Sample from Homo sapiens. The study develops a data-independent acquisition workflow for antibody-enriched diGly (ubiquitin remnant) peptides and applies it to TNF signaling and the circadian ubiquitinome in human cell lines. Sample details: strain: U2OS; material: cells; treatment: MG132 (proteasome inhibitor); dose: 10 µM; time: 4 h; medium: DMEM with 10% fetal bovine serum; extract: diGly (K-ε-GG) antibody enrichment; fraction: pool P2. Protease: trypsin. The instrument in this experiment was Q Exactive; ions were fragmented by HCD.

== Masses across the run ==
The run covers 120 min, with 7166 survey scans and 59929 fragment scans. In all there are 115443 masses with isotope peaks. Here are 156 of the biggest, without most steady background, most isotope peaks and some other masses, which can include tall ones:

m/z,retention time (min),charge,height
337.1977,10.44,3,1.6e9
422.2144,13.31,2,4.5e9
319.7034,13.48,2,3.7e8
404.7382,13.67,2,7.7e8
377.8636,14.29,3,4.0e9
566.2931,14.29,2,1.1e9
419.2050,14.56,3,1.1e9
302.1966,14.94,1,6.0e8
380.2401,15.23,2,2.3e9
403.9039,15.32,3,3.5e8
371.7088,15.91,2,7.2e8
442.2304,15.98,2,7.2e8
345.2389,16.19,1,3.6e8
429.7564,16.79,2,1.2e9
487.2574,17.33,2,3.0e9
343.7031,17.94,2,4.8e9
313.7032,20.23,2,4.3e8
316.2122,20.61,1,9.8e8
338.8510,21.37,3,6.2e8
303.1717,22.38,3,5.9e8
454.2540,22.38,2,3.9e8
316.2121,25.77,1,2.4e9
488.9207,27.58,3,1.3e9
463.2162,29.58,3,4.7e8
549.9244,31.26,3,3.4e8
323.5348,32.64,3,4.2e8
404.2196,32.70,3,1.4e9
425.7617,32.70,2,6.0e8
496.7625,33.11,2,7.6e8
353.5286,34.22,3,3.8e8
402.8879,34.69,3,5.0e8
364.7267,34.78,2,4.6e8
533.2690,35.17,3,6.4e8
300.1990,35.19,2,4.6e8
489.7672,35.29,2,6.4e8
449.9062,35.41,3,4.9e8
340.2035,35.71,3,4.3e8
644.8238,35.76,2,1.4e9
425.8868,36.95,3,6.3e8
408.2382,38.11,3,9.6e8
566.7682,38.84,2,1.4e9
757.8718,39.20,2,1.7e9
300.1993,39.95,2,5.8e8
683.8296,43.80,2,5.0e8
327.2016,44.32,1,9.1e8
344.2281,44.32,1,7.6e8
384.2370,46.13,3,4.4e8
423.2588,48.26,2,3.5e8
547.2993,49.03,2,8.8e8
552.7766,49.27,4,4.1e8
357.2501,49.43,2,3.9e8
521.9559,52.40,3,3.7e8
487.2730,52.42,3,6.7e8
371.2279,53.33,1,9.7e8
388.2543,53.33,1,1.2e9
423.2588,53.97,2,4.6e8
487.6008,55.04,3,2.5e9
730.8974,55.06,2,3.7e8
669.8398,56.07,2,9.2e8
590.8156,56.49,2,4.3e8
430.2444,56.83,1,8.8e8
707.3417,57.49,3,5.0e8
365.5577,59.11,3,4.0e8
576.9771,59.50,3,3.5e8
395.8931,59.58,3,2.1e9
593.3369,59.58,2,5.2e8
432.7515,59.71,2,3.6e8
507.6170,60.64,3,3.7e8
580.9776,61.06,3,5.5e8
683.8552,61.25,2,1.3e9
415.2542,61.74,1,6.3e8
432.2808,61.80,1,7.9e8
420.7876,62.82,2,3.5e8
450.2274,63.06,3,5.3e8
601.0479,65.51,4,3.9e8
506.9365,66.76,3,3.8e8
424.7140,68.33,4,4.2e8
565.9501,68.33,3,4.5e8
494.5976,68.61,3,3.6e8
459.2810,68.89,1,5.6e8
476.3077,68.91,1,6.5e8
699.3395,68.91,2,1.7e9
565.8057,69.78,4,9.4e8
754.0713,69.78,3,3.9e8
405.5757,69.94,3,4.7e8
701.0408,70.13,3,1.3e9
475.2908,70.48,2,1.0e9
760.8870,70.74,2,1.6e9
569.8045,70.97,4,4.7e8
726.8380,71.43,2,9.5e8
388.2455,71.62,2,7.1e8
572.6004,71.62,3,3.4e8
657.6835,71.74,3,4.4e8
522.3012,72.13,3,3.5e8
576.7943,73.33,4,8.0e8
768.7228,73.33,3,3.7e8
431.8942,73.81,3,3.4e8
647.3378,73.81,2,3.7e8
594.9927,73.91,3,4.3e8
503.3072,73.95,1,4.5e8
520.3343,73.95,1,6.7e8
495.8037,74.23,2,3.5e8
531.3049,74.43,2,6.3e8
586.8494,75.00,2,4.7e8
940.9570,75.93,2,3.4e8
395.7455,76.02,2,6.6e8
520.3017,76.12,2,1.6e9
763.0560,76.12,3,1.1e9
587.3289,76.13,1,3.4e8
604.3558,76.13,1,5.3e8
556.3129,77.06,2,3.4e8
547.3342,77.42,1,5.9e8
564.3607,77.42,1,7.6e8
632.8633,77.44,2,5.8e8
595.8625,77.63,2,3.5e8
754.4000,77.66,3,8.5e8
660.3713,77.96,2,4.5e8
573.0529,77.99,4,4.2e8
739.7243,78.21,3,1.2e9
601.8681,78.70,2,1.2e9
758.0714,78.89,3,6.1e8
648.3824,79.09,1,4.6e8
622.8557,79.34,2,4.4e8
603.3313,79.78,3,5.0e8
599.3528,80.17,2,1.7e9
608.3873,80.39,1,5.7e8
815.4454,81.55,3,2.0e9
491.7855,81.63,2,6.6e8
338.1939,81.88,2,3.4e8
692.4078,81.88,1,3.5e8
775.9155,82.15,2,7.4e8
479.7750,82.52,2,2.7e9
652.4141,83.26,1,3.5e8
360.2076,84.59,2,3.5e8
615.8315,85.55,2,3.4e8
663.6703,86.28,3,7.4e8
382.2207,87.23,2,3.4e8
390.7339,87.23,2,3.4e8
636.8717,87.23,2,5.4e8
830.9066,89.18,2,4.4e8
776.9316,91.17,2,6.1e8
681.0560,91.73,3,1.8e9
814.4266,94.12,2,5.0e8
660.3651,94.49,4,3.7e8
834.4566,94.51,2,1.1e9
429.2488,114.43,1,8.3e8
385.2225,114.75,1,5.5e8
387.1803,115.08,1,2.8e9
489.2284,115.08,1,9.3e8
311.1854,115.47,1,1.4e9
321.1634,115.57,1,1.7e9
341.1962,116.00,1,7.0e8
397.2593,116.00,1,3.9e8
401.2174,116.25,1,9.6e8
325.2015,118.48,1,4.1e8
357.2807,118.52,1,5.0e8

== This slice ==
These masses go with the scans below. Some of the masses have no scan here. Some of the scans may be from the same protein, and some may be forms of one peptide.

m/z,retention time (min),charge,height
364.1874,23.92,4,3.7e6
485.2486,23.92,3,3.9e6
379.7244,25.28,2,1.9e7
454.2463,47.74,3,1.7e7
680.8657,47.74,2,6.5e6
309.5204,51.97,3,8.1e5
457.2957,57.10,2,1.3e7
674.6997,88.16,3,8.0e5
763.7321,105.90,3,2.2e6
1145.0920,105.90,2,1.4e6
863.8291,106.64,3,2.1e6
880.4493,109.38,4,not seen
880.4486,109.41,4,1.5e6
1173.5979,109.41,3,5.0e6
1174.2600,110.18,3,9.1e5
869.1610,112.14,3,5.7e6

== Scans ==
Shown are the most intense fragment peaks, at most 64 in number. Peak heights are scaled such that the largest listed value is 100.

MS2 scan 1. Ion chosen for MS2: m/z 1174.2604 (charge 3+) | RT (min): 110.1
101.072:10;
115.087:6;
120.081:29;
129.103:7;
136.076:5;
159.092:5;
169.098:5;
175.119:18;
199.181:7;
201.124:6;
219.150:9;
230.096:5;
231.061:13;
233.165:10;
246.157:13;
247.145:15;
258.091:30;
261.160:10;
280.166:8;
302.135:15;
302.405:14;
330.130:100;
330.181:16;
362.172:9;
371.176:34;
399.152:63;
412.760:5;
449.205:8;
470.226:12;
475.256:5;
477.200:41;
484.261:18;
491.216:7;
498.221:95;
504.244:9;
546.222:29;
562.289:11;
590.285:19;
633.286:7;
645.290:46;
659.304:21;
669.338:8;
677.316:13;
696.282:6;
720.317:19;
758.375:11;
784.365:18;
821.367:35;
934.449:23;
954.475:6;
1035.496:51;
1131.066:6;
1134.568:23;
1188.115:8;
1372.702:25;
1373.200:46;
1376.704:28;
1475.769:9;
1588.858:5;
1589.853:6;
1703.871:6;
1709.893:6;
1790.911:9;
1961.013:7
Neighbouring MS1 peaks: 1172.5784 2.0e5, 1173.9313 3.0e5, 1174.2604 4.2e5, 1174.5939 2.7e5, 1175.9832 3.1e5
Ion assignments: {"y1 +R": 175.119, "y2 +A": 246.157, "y4 +EE": 504.244, "y5 +E": 633.286, "y6 +S": 720.317, "y7 +T": 821.367, "y8 +L": 934.449, "y9 +T": 1035.496, "y10 +V": 1134.568, "y11 +K(gg)": 1376.704, "y12 +V": 1475.769, "y13 +L": 1588.858, "y14 +D": 1703.871, "y15 +S": 1790.911, "y17 +GI": 1961.013, "y20++ +GQN(deam)": 1131.066, "y24++": 1372.702, "b2 +DD": 231.061, "b3 +V": 330.130, "b4 +F": 477.200, "b5 +L": 590.285, "b6 +S": 677.316, "b6-H2O": 659.304, "b7-H2O": 758.375, "a3": 302.135, "a4": 449.205, "a5": 562.289, "int(LS)": 201.124, "int(VF-CO)": 219.150, "int(PC(cam)-CO)": 230.096, "int(FL-CO)": 233.165, "int(VF)": 247.145, "int(PC(cam))": 258.091, "int(FL)": 261.160, "int(DVF)": 362.172, "int(PC(cam)I)": 371.176, "int(DVFL)": 475.256, "int(PC(cam)IL)": 484.261, "int(PC(cam)ILGQ)": 669.338, "immonium Q": 101.072, "immonium F": 120.081, "y24++ 13C": 1373.200, "y13 13C": 1589.853}
Call: DDVFLSVPC(cam)ILGQN(deam)GISDLVK(gg)VTLTSEEEAR picked at isotope +1 (confidence 85%)

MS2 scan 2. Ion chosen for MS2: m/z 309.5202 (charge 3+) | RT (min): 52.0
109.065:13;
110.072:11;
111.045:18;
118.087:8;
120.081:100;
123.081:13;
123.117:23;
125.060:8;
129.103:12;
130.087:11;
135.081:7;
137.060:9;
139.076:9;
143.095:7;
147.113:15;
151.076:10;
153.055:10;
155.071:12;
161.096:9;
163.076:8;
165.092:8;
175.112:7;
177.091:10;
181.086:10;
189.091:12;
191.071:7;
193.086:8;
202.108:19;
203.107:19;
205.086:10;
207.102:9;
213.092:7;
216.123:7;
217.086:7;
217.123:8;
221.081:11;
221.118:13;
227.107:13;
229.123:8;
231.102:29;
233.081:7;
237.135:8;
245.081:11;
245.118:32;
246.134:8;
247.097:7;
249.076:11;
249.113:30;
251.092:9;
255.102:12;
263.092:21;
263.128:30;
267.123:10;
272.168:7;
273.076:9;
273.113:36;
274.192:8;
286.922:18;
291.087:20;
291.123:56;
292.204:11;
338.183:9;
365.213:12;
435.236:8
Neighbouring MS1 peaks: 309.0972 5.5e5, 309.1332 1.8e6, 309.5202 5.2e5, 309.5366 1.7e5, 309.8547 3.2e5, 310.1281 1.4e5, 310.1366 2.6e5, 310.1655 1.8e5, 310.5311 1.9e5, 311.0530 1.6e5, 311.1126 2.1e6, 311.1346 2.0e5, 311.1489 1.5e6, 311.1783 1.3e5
Ion assignments: {"y1 +K": 147.113, "y1-H2O": 129.103, "y1-NH3": 130.087, "immonium H": 110.072, "immonium F": 120.081}
Call: FPSLHVVK (confidence 45%)

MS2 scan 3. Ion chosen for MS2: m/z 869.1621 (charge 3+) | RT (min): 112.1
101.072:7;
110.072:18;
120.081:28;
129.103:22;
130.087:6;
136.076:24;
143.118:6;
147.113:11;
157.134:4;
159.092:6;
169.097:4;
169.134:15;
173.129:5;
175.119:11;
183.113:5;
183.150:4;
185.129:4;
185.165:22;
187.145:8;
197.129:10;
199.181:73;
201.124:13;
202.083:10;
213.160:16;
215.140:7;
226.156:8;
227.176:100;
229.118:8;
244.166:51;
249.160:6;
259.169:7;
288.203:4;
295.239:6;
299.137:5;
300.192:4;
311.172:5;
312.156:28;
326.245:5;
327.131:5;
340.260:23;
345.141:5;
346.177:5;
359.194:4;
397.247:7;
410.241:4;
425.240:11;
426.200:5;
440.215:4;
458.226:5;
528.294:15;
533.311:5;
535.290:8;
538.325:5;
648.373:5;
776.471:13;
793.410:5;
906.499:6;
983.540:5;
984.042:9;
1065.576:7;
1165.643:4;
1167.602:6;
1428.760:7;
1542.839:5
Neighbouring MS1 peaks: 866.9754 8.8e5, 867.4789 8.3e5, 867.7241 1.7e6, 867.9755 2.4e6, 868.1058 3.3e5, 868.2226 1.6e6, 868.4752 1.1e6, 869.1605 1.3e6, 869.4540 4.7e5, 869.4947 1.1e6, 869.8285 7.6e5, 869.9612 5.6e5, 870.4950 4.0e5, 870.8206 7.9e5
Ion assignments: {"y1 +K": 147.113, "y2 +P": 244.166, "y5 +SGF": 535.290, "y6 +I": 648.373, "y7 +K": 776.471, "y9 +AW(diox)": 1065.576, "y12 +TYV": 1428.760, "y17++": 983.540, "b2 +LL": 227.176, "b3 +I": 340.260, "y1-H2O": 129.103, "y1-NH3": 130.087, "y2-H2O": 226.156, "a2": 199.181, "int(PV-CO)": 169.134, "int(IS-CO)": 173.129, "int(IS-H2O)": 183.113, "int(IV-CO)": 185.165, "int(LT-CO)": 187.145, "int(PV)": 197.129, "int(IS)": 201.124, "int(SN)": 202.083, "int(IV)": 213.160, "int(LT)": 215.140, "int(DI)": 229.118, "int(SNP)": 299.137, "int(IVS)": 300.192, "int(NPV)": 311.172, "int(PVD)": 312.156, "int(LIV)": 326.245, "int(PVDI)": 425.240, "int(NPVD)": 426.200, "int(PVDIL)": 538.325, "immonium F": 120.081, "immonium Y": 136.076, "immonium W": 159.092, "y17++ 13C": 984.042}
Call: LLIVSNPVDILTYVAW(diox)KISGFPK (confidence 40%)

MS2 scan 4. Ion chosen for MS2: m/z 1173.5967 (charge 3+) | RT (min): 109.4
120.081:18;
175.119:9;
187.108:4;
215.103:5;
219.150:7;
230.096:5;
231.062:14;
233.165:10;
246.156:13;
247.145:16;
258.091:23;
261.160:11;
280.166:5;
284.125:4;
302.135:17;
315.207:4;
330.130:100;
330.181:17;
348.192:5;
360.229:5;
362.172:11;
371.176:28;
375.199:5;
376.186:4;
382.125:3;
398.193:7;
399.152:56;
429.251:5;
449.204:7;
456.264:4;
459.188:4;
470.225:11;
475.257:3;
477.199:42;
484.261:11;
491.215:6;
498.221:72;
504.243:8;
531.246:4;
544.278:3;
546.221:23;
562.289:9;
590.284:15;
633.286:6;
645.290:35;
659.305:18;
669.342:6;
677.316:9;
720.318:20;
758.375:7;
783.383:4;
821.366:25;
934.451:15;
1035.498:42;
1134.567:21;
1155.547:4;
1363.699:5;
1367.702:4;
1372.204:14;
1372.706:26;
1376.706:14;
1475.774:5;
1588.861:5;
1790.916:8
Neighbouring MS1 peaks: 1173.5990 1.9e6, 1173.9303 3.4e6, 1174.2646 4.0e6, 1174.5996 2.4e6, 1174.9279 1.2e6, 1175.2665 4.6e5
Ion assignments: {"y1 +R": 175.119, "y2 +A": 246.156, "y3 +E": 375.199, "y4 +E": 504.243, "y5 +E": 633.286, "y6 +S": 720.318, "y7 +T": 821.366, "y8 +L": 934.451, "y9 +T": 1035.498, "y10 +V": 1134.567, "y11 +K(gg)": 1376.706, "y12 +V": 1475.774, "y13 +L": 1588.861, "y15 +SD": 1790.916, "y24++": 1372.204, "b2 +DD": 231.062, "b3 +V": 330.130, "b4 +F": 477.199, "b5 +L": 590.284, "b6 +S": 677.316, "y24-NH3++": 1363.699, "b4-H2O": 459.188, "b6-H2O": 659.305, "b7-H2O": 758.375, "a3": 302.135, "a4": 449.204, "a5": 562.289, "int(SV)": 187.108, "int(DV)": 215.103, "int(VF-CO)": 219.150, "int(PC(cam)-CO)": 230.096, "int(FL-CO)": 233.165, "int(VF)": 247.145, "int(PC(cam))": 258.091, "int(FL)": 261.160, "int(FLS-H2O)": 330.181, "int(FLS)": 348.192, "int(VFL)": 360.229, "int(DVF)": 362.172, "int(PC(cam)I)": 371.176, "int(DVFL)": 475.257, "int(PC(cam)IL)": 484.261, "int(PC(cam)ILGQ)": 669.342, "immonium F": 120.081, "y24++ 13C": 1372.706}
Call: DDVFLSVPC(cam)ILGQNGISDLVK(gg)VTLTSEEEAR (confidence 99%)

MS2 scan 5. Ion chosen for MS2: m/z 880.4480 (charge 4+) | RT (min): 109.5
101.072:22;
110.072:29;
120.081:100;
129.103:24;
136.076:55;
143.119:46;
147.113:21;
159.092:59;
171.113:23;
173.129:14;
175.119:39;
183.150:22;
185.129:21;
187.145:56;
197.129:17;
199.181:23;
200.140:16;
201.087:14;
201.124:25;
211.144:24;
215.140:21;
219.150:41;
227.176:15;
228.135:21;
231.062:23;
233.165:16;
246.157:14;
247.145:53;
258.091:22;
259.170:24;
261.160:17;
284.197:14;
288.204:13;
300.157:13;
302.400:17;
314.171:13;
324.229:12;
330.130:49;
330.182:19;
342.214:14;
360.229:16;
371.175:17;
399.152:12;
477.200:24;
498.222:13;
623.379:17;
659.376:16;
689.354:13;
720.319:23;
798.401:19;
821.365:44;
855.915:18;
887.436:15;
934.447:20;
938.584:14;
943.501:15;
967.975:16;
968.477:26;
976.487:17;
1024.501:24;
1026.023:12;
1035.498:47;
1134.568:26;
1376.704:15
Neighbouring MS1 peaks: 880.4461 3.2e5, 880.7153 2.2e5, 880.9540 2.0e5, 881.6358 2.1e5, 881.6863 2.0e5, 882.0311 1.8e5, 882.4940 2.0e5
The same neutral mass as scan 4, at another charge and at about the same time. Recurring here: scan 4's y1, y2, y6, y7, y8, y9, y10 and y11.
Ion assignments: {"y1 +R": 175.119, "y2 +A": 246.157, "y6": 720.319, "y7 +T": 821.365, "y8 +L": 934.447, "y9 +T": 1035.498, "y10 +V": 1134.568, "y11 +K(gg)": 1376.704, "b2 +DD": 231.062, "b3 +V": 330.130, "b4 +F": 477.200, "y16-H2O++": 943.501, "int(ILG)": 284.197, "int(VFL)": 360.229, "int(PC(cam)I)": 371.175, "immonium Q": 101.072, "immonium F": 120.081}
Call: DDVFLSVPC(cam)ILGQNGISDLVK(gg)VTLTSEEEAR (confidence 90%)

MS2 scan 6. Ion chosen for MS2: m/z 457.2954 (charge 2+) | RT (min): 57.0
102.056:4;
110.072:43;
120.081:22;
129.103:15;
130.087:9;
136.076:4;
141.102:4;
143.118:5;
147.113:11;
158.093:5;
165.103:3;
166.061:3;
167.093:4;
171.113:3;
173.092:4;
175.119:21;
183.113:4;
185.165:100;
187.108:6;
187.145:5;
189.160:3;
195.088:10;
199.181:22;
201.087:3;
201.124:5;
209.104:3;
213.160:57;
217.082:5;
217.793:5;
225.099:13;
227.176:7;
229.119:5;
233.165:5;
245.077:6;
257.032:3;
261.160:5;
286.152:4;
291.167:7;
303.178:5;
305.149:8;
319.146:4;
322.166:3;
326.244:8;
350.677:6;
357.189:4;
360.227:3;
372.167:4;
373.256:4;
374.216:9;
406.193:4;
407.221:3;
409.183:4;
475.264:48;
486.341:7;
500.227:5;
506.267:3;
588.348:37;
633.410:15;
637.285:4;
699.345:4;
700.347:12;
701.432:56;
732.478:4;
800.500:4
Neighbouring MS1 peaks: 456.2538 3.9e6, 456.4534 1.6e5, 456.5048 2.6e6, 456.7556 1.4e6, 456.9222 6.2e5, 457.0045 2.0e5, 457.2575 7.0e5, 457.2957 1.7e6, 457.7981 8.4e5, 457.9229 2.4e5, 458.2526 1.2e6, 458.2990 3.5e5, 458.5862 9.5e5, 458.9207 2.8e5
Ion assignments: {"y1 +R": 175.119, "y3 +GA": 303.178, "y4 +A": 374.216, "y5 +T": 475.264, "y6 +I": 588.348, "y7 +I": 701.432, "y8 +V": 800.500, "b2 +LV": 213.160, "b3 +I": 326.244, "y1-NH3": 158.093, "y3-NH3": 286.152, "y4-NH3": 357.189, "a2": 185.165, "int(TA)": 173.092, "int(II-CO)": 199.181, "int(II)": 227.176}
Call: LVIITAGAR (confidence 99%)

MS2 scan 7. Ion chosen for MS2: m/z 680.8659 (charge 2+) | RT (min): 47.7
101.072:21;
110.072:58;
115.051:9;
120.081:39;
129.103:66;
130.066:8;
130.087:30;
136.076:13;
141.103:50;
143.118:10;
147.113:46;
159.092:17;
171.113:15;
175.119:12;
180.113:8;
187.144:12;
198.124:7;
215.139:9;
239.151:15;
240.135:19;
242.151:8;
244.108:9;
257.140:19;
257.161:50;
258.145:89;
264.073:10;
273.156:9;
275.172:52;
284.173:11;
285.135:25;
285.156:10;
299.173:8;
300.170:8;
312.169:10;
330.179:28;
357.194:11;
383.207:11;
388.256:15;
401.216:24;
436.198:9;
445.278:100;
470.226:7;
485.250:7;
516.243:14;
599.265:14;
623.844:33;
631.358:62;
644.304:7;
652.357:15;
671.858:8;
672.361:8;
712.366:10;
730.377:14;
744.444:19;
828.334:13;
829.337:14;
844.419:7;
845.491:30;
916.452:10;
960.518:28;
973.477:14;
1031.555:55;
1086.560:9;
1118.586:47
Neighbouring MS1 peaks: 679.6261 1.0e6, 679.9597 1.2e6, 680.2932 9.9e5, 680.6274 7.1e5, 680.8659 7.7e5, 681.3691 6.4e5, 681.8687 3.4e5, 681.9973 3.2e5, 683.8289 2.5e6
Ion assignments: {"y1 +K": 147.113, "y2 +Q": 275.172, "y3 +I": 388.256, "y4 +G": 445.278, "y5 +W": 631.358, "y6 +L": 744.444, "y7 +T": 845.491, "y8 +D": 960.518, "y9 +A": 1031.555, "y10 +S": 1118.586, "b2 +K(gg)S": 330.179, "b3 +A": 401.216, "b4 +D": 516.243, "b6 +TL": 730.377, "b7 +W": 916.452, "b8 +G": 973.477, "b9 +I": 1086.560, "y1-H2O": 129.103, "y1-NH3": 130.087, "y2-H2O": 257.161, "y2-NH3": 258.145, "b2-H2O": 312.169, "b3-H2O": 383.207, "b6-H2O": 712.366, "precursor-H2O++": 671.858, "int(GI-CO)": 143.118, "int(GI)": 171.113, "int(TL-CO)": 187.144, "int(TL)": 215.139, "int(IQ)": 242.151, "int(WG)": 244.108, "int(GIQ)": 299.173, "int(LW)": 300.170, "int(LWG)": 357.194, "int(WGIQ)": 485.250, "immonium Q": 101.072, "immonium W": 159.092, "precursor-H2O++ 13C": 672.361}
Call: K(gg)SADTLWGIQK (confidence 99%)

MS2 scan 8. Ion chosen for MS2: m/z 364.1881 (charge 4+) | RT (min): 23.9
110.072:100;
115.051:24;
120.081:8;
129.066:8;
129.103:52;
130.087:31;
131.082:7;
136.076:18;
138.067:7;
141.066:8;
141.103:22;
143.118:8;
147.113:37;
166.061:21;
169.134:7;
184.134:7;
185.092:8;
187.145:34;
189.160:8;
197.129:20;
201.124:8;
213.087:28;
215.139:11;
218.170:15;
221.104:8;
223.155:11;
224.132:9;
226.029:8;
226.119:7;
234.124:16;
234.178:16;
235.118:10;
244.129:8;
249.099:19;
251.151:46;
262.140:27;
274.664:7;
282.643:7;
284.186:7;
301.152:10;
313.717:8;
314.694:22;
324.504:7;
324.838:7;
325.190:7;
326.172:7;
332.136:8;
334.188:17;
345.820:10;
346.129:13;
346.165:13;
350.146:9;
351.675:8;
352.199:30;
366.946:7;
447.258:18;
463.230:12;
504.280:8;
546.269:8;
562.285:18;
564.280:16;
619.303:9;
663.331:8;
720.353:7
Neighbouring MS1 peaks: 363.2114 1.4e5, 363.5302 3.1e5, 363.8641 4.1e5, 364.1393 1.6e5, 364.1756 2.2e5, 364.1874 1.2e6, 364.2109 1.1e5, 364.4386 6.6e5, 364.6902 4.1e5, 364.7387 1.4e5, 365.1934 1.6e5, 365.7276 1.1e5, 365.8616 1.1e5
Ion assignments: {"y1 +K": 147.113, "y2 +D": 262.140, "y3 +K(gg)": 504.280, "y4 +D": 619.303, "y5 +T": 720.353, "b2 +TL": 215.139, "b3 +H": 352.199, "b5 +PD": 564.280, "b5++": 282.643, "y1-H2O": 129.103, "y1-NH3": 130.087, "y2-H2O": 244.129, "y4-H2O++": 301.152, "y5-H2O++": 351.675, "b2-H2O": 197.129, "b3-H2O": 334.188, "b5-H2O": 546.269, "a2": 187.145, "int(PDL)": 326.172, "int(HPD)": 350.146, "int(LHPD)": 463.230, "immonium H": 110.072}
Call: TLHPDLGTDK(gg)DK (confidence 99%)

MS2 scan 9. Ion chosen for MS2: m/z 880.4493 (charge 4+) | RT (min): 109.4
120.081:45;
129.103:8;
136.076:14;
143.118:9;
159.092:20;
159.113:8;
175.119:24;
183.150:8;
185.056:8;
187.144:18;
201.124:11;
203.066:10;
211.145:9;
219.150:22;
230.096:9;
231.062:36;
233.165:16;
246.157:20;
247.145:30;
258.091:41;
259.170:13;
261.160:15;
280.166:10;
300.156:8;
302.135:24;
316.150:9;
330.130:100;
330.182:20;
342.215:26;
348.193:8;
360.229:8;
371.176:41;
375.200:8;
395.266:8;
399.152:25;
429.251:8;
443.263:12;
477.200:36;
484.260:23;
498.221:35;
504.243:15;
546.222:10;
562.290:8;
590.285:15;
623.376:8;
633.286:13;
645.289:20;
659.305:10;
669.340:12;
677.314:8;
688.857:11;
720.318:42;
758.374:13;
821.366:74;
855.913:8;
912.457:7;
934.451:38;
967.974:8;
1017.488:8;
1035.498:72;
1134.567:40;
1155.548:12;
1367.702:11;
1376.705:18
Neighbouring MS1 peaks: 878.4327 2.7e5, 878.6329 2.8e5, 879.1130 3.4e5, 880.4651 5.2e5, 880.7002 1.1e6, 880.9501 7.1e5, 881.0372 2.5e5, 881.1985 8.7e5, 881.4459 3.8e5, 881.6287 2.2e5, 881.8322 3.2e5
The same neutral mass as scan 4, at another charge and at about the same time. Recurring here: that scan's y4, y5, y6, y7, y8, y9, y10 and y11.
Ion assignments: {"y1 +R": 175.119, "y2 +A": 246.157, "y3 +E": 375.200, "y4 +E": 504.243, "y5 +E": 633.286, "y6 +S": 720.318, "y7 +T": 821.366, "y8 +L": 934.451, "y9 +T": 1035.498, "y10 +V": 1134.567, "y11 +K(gg)": 1376.705, "y11++": 688.857, "b2 +DD": 231.062, "b3 +V": 330.130, "b4 +F": 477.200, "b5 +L": 590.285, "b6 +S": 677.314, "y9-H2O": 1017.488, "b6-H2O": 659.305, "b7-H2O": 758.374, "a2": 203.066, "a3": 302.135, "a5": 562.290, "int(LS)": 201.124, "int(VF-CO)": 219.150, "int(PC(cam)-CO)": 230.096, "int(FL-CO)": 233.165, "int(VF)": 247.145, "int(PC(cam))": 258.091, "int(FL)": 261.160, "int(ISD)": 316.150, "int(FLS-H2O)": 330.182, "int(VK(gg))": 342.215, "int(FLS)": 348.193, "int(VFL)": 360.229, "int(PC(cam)I)": 371.176, "int(K(gg)VT)": 443.263, "int(PC(cam)IL)": 484.260, "int(PC(cam)ILGQ)": 669.340, "immonium F": 120.081}
Call: DDVFLSVPC(cam)ILGQNGISDLVK(gg)VTLTSEEEAR (confidence 99%)

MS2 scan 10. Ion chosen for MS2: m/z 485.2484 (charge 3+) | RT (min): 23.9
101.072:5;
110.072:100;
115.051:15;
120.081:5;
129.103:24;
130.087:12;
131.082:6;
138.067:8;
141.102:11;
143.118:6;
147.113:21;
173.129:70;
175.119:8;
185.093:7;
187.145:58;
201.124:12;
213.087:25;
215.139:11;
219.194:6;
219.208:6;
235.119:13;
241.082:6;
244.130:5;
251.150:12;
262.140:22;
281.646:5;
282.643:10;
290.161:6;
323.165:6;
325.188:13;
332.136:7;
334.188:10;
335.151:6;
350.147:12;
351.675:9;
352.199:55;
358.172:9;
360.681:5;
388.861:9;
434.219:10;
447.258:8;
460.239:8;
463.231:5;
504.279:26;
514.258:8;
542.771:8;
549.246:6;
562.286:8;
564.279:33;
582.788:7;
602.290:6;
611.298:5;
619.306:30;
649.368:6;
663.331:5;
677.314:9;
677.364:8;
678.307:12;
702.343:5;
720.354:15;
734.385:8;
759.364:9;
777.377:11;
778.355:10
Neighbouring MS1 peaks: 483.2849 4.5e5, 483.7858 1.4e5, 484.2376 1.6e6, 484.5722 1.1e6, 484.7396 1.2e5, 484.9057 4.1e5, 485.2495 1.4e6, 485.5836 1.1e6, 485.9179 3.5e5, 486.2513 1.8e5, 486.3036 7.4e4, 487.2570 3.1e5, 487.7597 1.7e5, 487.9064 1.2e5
The same neutral mass as scan 8, at another charge and at about the same time. Shared peaks include that scan's b3, b5, b5++, y1, y2, y3, y4 and y5.
Ion assignments: {"y1 +K": 147.113, "y2 +D": 262.140, "y3 +K(gg)": 504.279, "y4 +D": 619.306, "y5 +T": 720.354, "y5++": 360.681, "y6 +G": 777.377, "b2 +TL": 215.139, "b3 +H": 352.199, "b5 +PD": 564.279, "b5++": 282.643, "b6 +L": 677.364, "b7 +G": 734.385, "y1-H2O": 129.103, "y1-NH3": 130.087, "y2-H2O": 244.130, "y5-H2O": 702.343, "y5-H2O++": 351.675, "y6-H2O": 759.364, "y9-H2O++": 542.771, "y10-H2O++": 611.298, "b3-H2O": 334.188, "a2": 187.145, "a6": 649.368, "int(PD-CO)": 185.093, "int(PD)": 213.087, "int(HP)": 235.119, "int(LH)": 251.150, "int(HPD)": 350.147, "int(DK(gg))": 358.172, "int(LHPD)": 463.231, "immonium H": 110.072}
Call: TLHPDLGTDK(gg)DK (confidence 99%)

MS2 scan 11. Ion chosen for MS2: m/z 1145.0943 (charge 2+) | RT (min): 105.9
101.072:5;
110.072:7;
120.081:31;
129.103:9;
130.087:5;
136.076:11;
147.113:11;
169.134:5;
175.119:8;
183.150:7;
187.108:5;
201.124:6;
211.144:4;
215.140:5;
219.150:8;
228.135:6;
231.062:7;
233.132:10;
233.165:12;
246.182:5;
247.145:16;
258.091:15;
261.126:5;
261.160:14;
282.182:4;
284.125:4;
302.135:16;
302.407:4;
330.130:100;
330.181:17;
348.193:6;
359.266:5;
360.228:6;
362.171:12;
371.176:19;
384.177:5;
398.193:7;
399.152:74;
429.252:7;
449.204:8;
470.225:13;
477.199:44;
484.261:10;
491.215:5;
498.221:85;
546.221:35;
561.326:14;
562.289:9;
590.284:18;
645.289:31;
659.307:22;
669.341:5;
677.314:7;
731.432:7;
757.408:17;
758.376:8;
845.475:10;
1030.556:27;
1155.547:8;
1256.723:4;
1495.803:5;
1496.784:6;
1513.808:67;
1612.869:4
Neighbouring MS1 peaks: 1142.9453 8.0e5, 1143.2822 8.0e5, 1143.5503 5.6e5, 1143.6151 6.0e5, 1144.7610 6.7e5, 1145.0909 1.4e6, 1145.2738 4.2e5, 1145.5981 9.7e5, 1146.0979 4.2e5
Compared with scan 5, this peptide measures about 1229.59 Da lighter. Shared peaks include scan 5's b2, b3 and b4. Shifted by that mass: that scan's y11 to 147.113 (y1 here).
Ion assignments: {"y1 +K": 147.113, "y2 +V": 246.182, "y3 +L": 359.266, "y5 +SD": 561.326, "y7 +GI": 731.432, "y8 +N": 845.475, "y10 +GQ": 1030.556, "y12 +IL": 1256.723, "y14 +PC(cam)": 1513.808, "y14++": 757.408, "y15 +V": 1612.869, "b2 +DD": 231.062, "b3 +V": 330.130, "b4 +F": 477.199, "b5 +L": 590.284, "b6 +S": 677.314, "y1-H2O": 129.103, "y1-NH3": 130.087, "y14-H2O": 1495.803, "y14-NH3": 1496.784, "b6-H2O": 659.307, "b7-H2O": 758.376, "a3": 302.135, "a4": 449.204, "a5": 562.289, "int(SV)": 187.108, "int(LS)": 201.124, "int(VF-CO)": 219.150, "int(FL-CO)": 233.165, "int(VF)": 247.145, "int(PC(cam))": 258.091, "int(FL)": 261.160, "int(FLS-H2O)": 330.181, "int(FLS)": 348.193, "int(VFL)": 360.228, "int(DVF)": 362.171, "int(PC(cam)I)": 371.176, "int(PC(cam)IL)": 484.261, "int(PC(cam)ILGQ)": 669.341, "immonium Q": 101.072, "immonium F": 120.081}
Call: DDVFLSVPC(cam)ILGQNGISDLVK (confidence 99%)

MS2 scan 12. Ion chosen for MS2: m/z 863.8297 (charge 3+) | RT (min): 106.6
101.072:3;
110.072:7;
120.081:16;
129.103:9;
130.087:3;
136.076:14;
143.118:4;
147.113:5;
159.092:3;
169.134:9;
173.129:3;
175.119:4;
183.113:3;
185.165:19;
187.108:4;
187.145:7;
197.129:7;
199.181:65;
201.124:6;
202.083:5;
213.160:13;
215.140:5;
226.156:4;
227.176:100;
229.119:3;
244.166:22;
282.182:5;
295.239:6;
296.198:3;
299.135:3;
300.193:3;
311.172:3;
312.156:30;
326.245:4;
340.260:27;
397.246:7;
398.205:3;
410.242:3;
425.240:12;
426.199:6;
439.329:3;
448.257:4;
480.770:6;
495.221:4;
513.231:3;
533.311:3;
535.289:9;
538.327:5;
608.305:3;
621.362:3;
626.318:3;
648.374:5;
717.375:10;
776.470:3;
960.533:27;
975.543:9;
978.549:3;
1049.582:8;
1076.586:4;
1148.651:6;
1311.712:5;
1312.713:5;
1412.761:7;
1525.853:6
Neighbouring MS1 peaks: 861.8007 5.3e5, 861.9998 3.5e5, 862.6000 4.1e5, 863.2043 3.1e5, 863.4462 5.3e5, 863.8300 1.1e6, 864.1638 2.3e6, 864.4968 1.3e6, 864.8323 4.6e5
Ion assignments: {"y1 +K": 147.113, "y2 +P": 244.166, "y4 +GF": 448.257, "y5 +S": 535.289, "y6 +I": 648.374, "y7 +K": 776.470, "y8 +W(ox)": 978.549, "y9 +A": 1049.582, "y10 +V": 1148.651, "y11 +Y": 1311.712, "y12 +T": 1412.761, "y13 +L": 1525.853, "y17++": 975.543, "b2 +LL": 227.176, "b3 +I": 340.260, "b4 +V": 439.329, "y1-H2O": 129.103, "y1-NH3": 130.087, "y2-H2O": 226.156, "y8-H2O": 960.533, "y8-H2O++": 480.770, "a2": 199.181, "int(PV-CO)": 169.134, "int(IS-CO)": 173.129, "int(IS-H2O)": 183.113, "int(IV-CO)": 185.165, "int(VS)": 187.108, "int(LT-CO)": 187.145, "int(PV)": 197.129, "int(IS)": 201.124, "int(SN)": 202.083, "int(IV)": 213.160, "int(LT)": 215.140, "int(DI)": 229.119, "int(IVS-H2O)": 282.182, "int(SNP)": 299.135, "int(IVS)": 300.193, "int(NPV)": 311.172, "int(PVD)": 312.156, "int(LIV)": 326.245, "int(VSNP)": 398.205, "int(PVDI)": 425.240, "int(NPVD)": 426.199, "int(PVDIL)": 538.327, "immonium F": 120.081, "immonium Y": 136.076, "immonium W": 159.092, "y11 13C": 1312.713}
Call: LLIVSNPVDILTYVAW(ox)KISGFPK (confidence 90%)

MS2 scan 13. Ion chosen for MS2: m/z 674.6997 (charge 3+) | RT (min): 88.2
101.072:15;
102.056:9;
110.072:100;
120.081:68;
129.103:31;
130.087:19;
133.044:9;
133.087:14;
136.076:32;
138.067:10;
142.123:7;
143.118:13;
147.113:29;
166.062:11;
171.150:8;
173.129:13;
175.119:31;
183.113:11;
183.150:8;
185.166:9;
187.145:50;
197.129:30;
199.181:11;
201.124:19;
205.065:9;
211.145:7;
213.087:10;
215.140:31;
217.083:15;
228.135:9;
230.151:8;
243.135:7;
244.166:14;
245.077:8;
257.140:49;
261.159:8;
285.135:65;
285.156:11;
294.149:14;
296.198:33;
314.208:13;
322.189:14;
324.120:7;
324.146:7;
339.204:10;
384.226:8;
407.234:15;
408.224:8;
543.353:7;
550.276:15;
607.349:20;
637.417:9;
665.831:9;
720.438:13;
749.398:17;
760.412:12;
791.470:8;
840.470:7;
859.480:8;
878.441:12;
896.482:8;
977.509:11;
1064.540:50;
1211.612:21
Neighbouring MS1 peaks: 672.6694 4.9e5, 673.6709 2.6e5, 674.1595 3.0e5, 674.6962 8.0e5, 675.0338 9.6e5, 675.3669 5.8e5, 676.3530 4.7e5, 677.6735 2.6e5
Ion assignments: {"y1 +K": 147.113, "y2 +M(ox)": 294.149, "y3 +L": 407.234, "y5 +SI": 607.349, "y6 +I": 720.438, "y7 +A": 791.470, "b2 +IT": 215.140, "b3 +V": 314.208, "y1-H2O": 129.103, "y1-NH3": 130.087, "y2-CH4SO": 230.151, "y5-CH4SO": 543.353, "b2-H2O": 197.129, "b3-H2O": 296.198, "a2": 187.145, "int(VGA)": 228.135, "int(GVGA)": 285.156, "immonium C(cam)": 133.044}
Call: ITVVGVGAVGM(ox)AC(cam)AISILM(ox)K (confidence 90%)

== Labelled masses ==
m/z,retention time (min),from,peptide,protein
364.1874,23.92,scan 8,TLHPDLGTDK(gg)DK,LDHA
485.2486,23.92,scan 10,TLHPDLGTDK(gg)DK,LDHA
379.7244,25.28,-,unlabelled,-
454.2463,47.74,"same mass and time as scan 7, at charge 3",K(gg)SADTLWGIQK,LDHA
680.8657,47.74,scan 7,K(gg)SADTLWGIQK,LDHA
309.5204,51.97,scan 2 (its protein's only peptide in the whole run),FPSLHVVK (only a guess),"FEM1A, if the peptide is right (rests on one peptide)"
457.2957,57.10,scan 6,LVIITAGAR,LDHA (or a close relative)
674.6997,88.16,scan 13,ITVVGVGAVGM(ox)AC(cam)AISILM(ox)K,LDHA
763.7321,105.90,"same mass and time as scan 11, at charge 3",DDVFLSVPC(cam)ILGQNGISDLVK,LDHA
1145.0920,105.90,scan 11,DDVFLSVPC(cam)ILGQNGISDLVK,LDHA
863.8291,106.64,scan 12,LLIVSNPVDILTYVAW(ox)KISGFPK,LDHA
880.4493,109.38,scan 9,DDVFLSVPC(cam)ILGQNGISDLVK(gg)VTLTSEEEAR,LDHA
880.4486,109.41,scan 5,DDVFLSVPC(cam)ILGQNGISDLVK(gg)VTLTSEEEAR,LDHA
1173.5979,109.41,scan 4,DDVFLSVPC(cam)ILGQNGISDLVK(gg)VTLTSEEEAR,LDHA
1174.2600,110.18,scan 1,DDVFLSVPC(cam)ILGQN(deam)GISDLVK(gg)VTLTSEEEAR picked at isotope +1,LDHA
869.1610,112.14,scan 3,LLIVSNPVDILTYVAW(diox)KISGFPK (only a guess),"LDHA, if the peptide is right"

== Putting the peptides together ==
- Scans 1, 4, 5, 6, 7, 8, 9, 10, 11, 12 and 13: 7 peptides of L-lactate dehydrogenase A chain (LDHA, P00338). These scans cover residues 23-42, 91-99, 133-155, 213-224, 285-315 and 318-328 of its 332 residues. 1 of the peptides could also come from a close relative. Scan 3 may belong here too.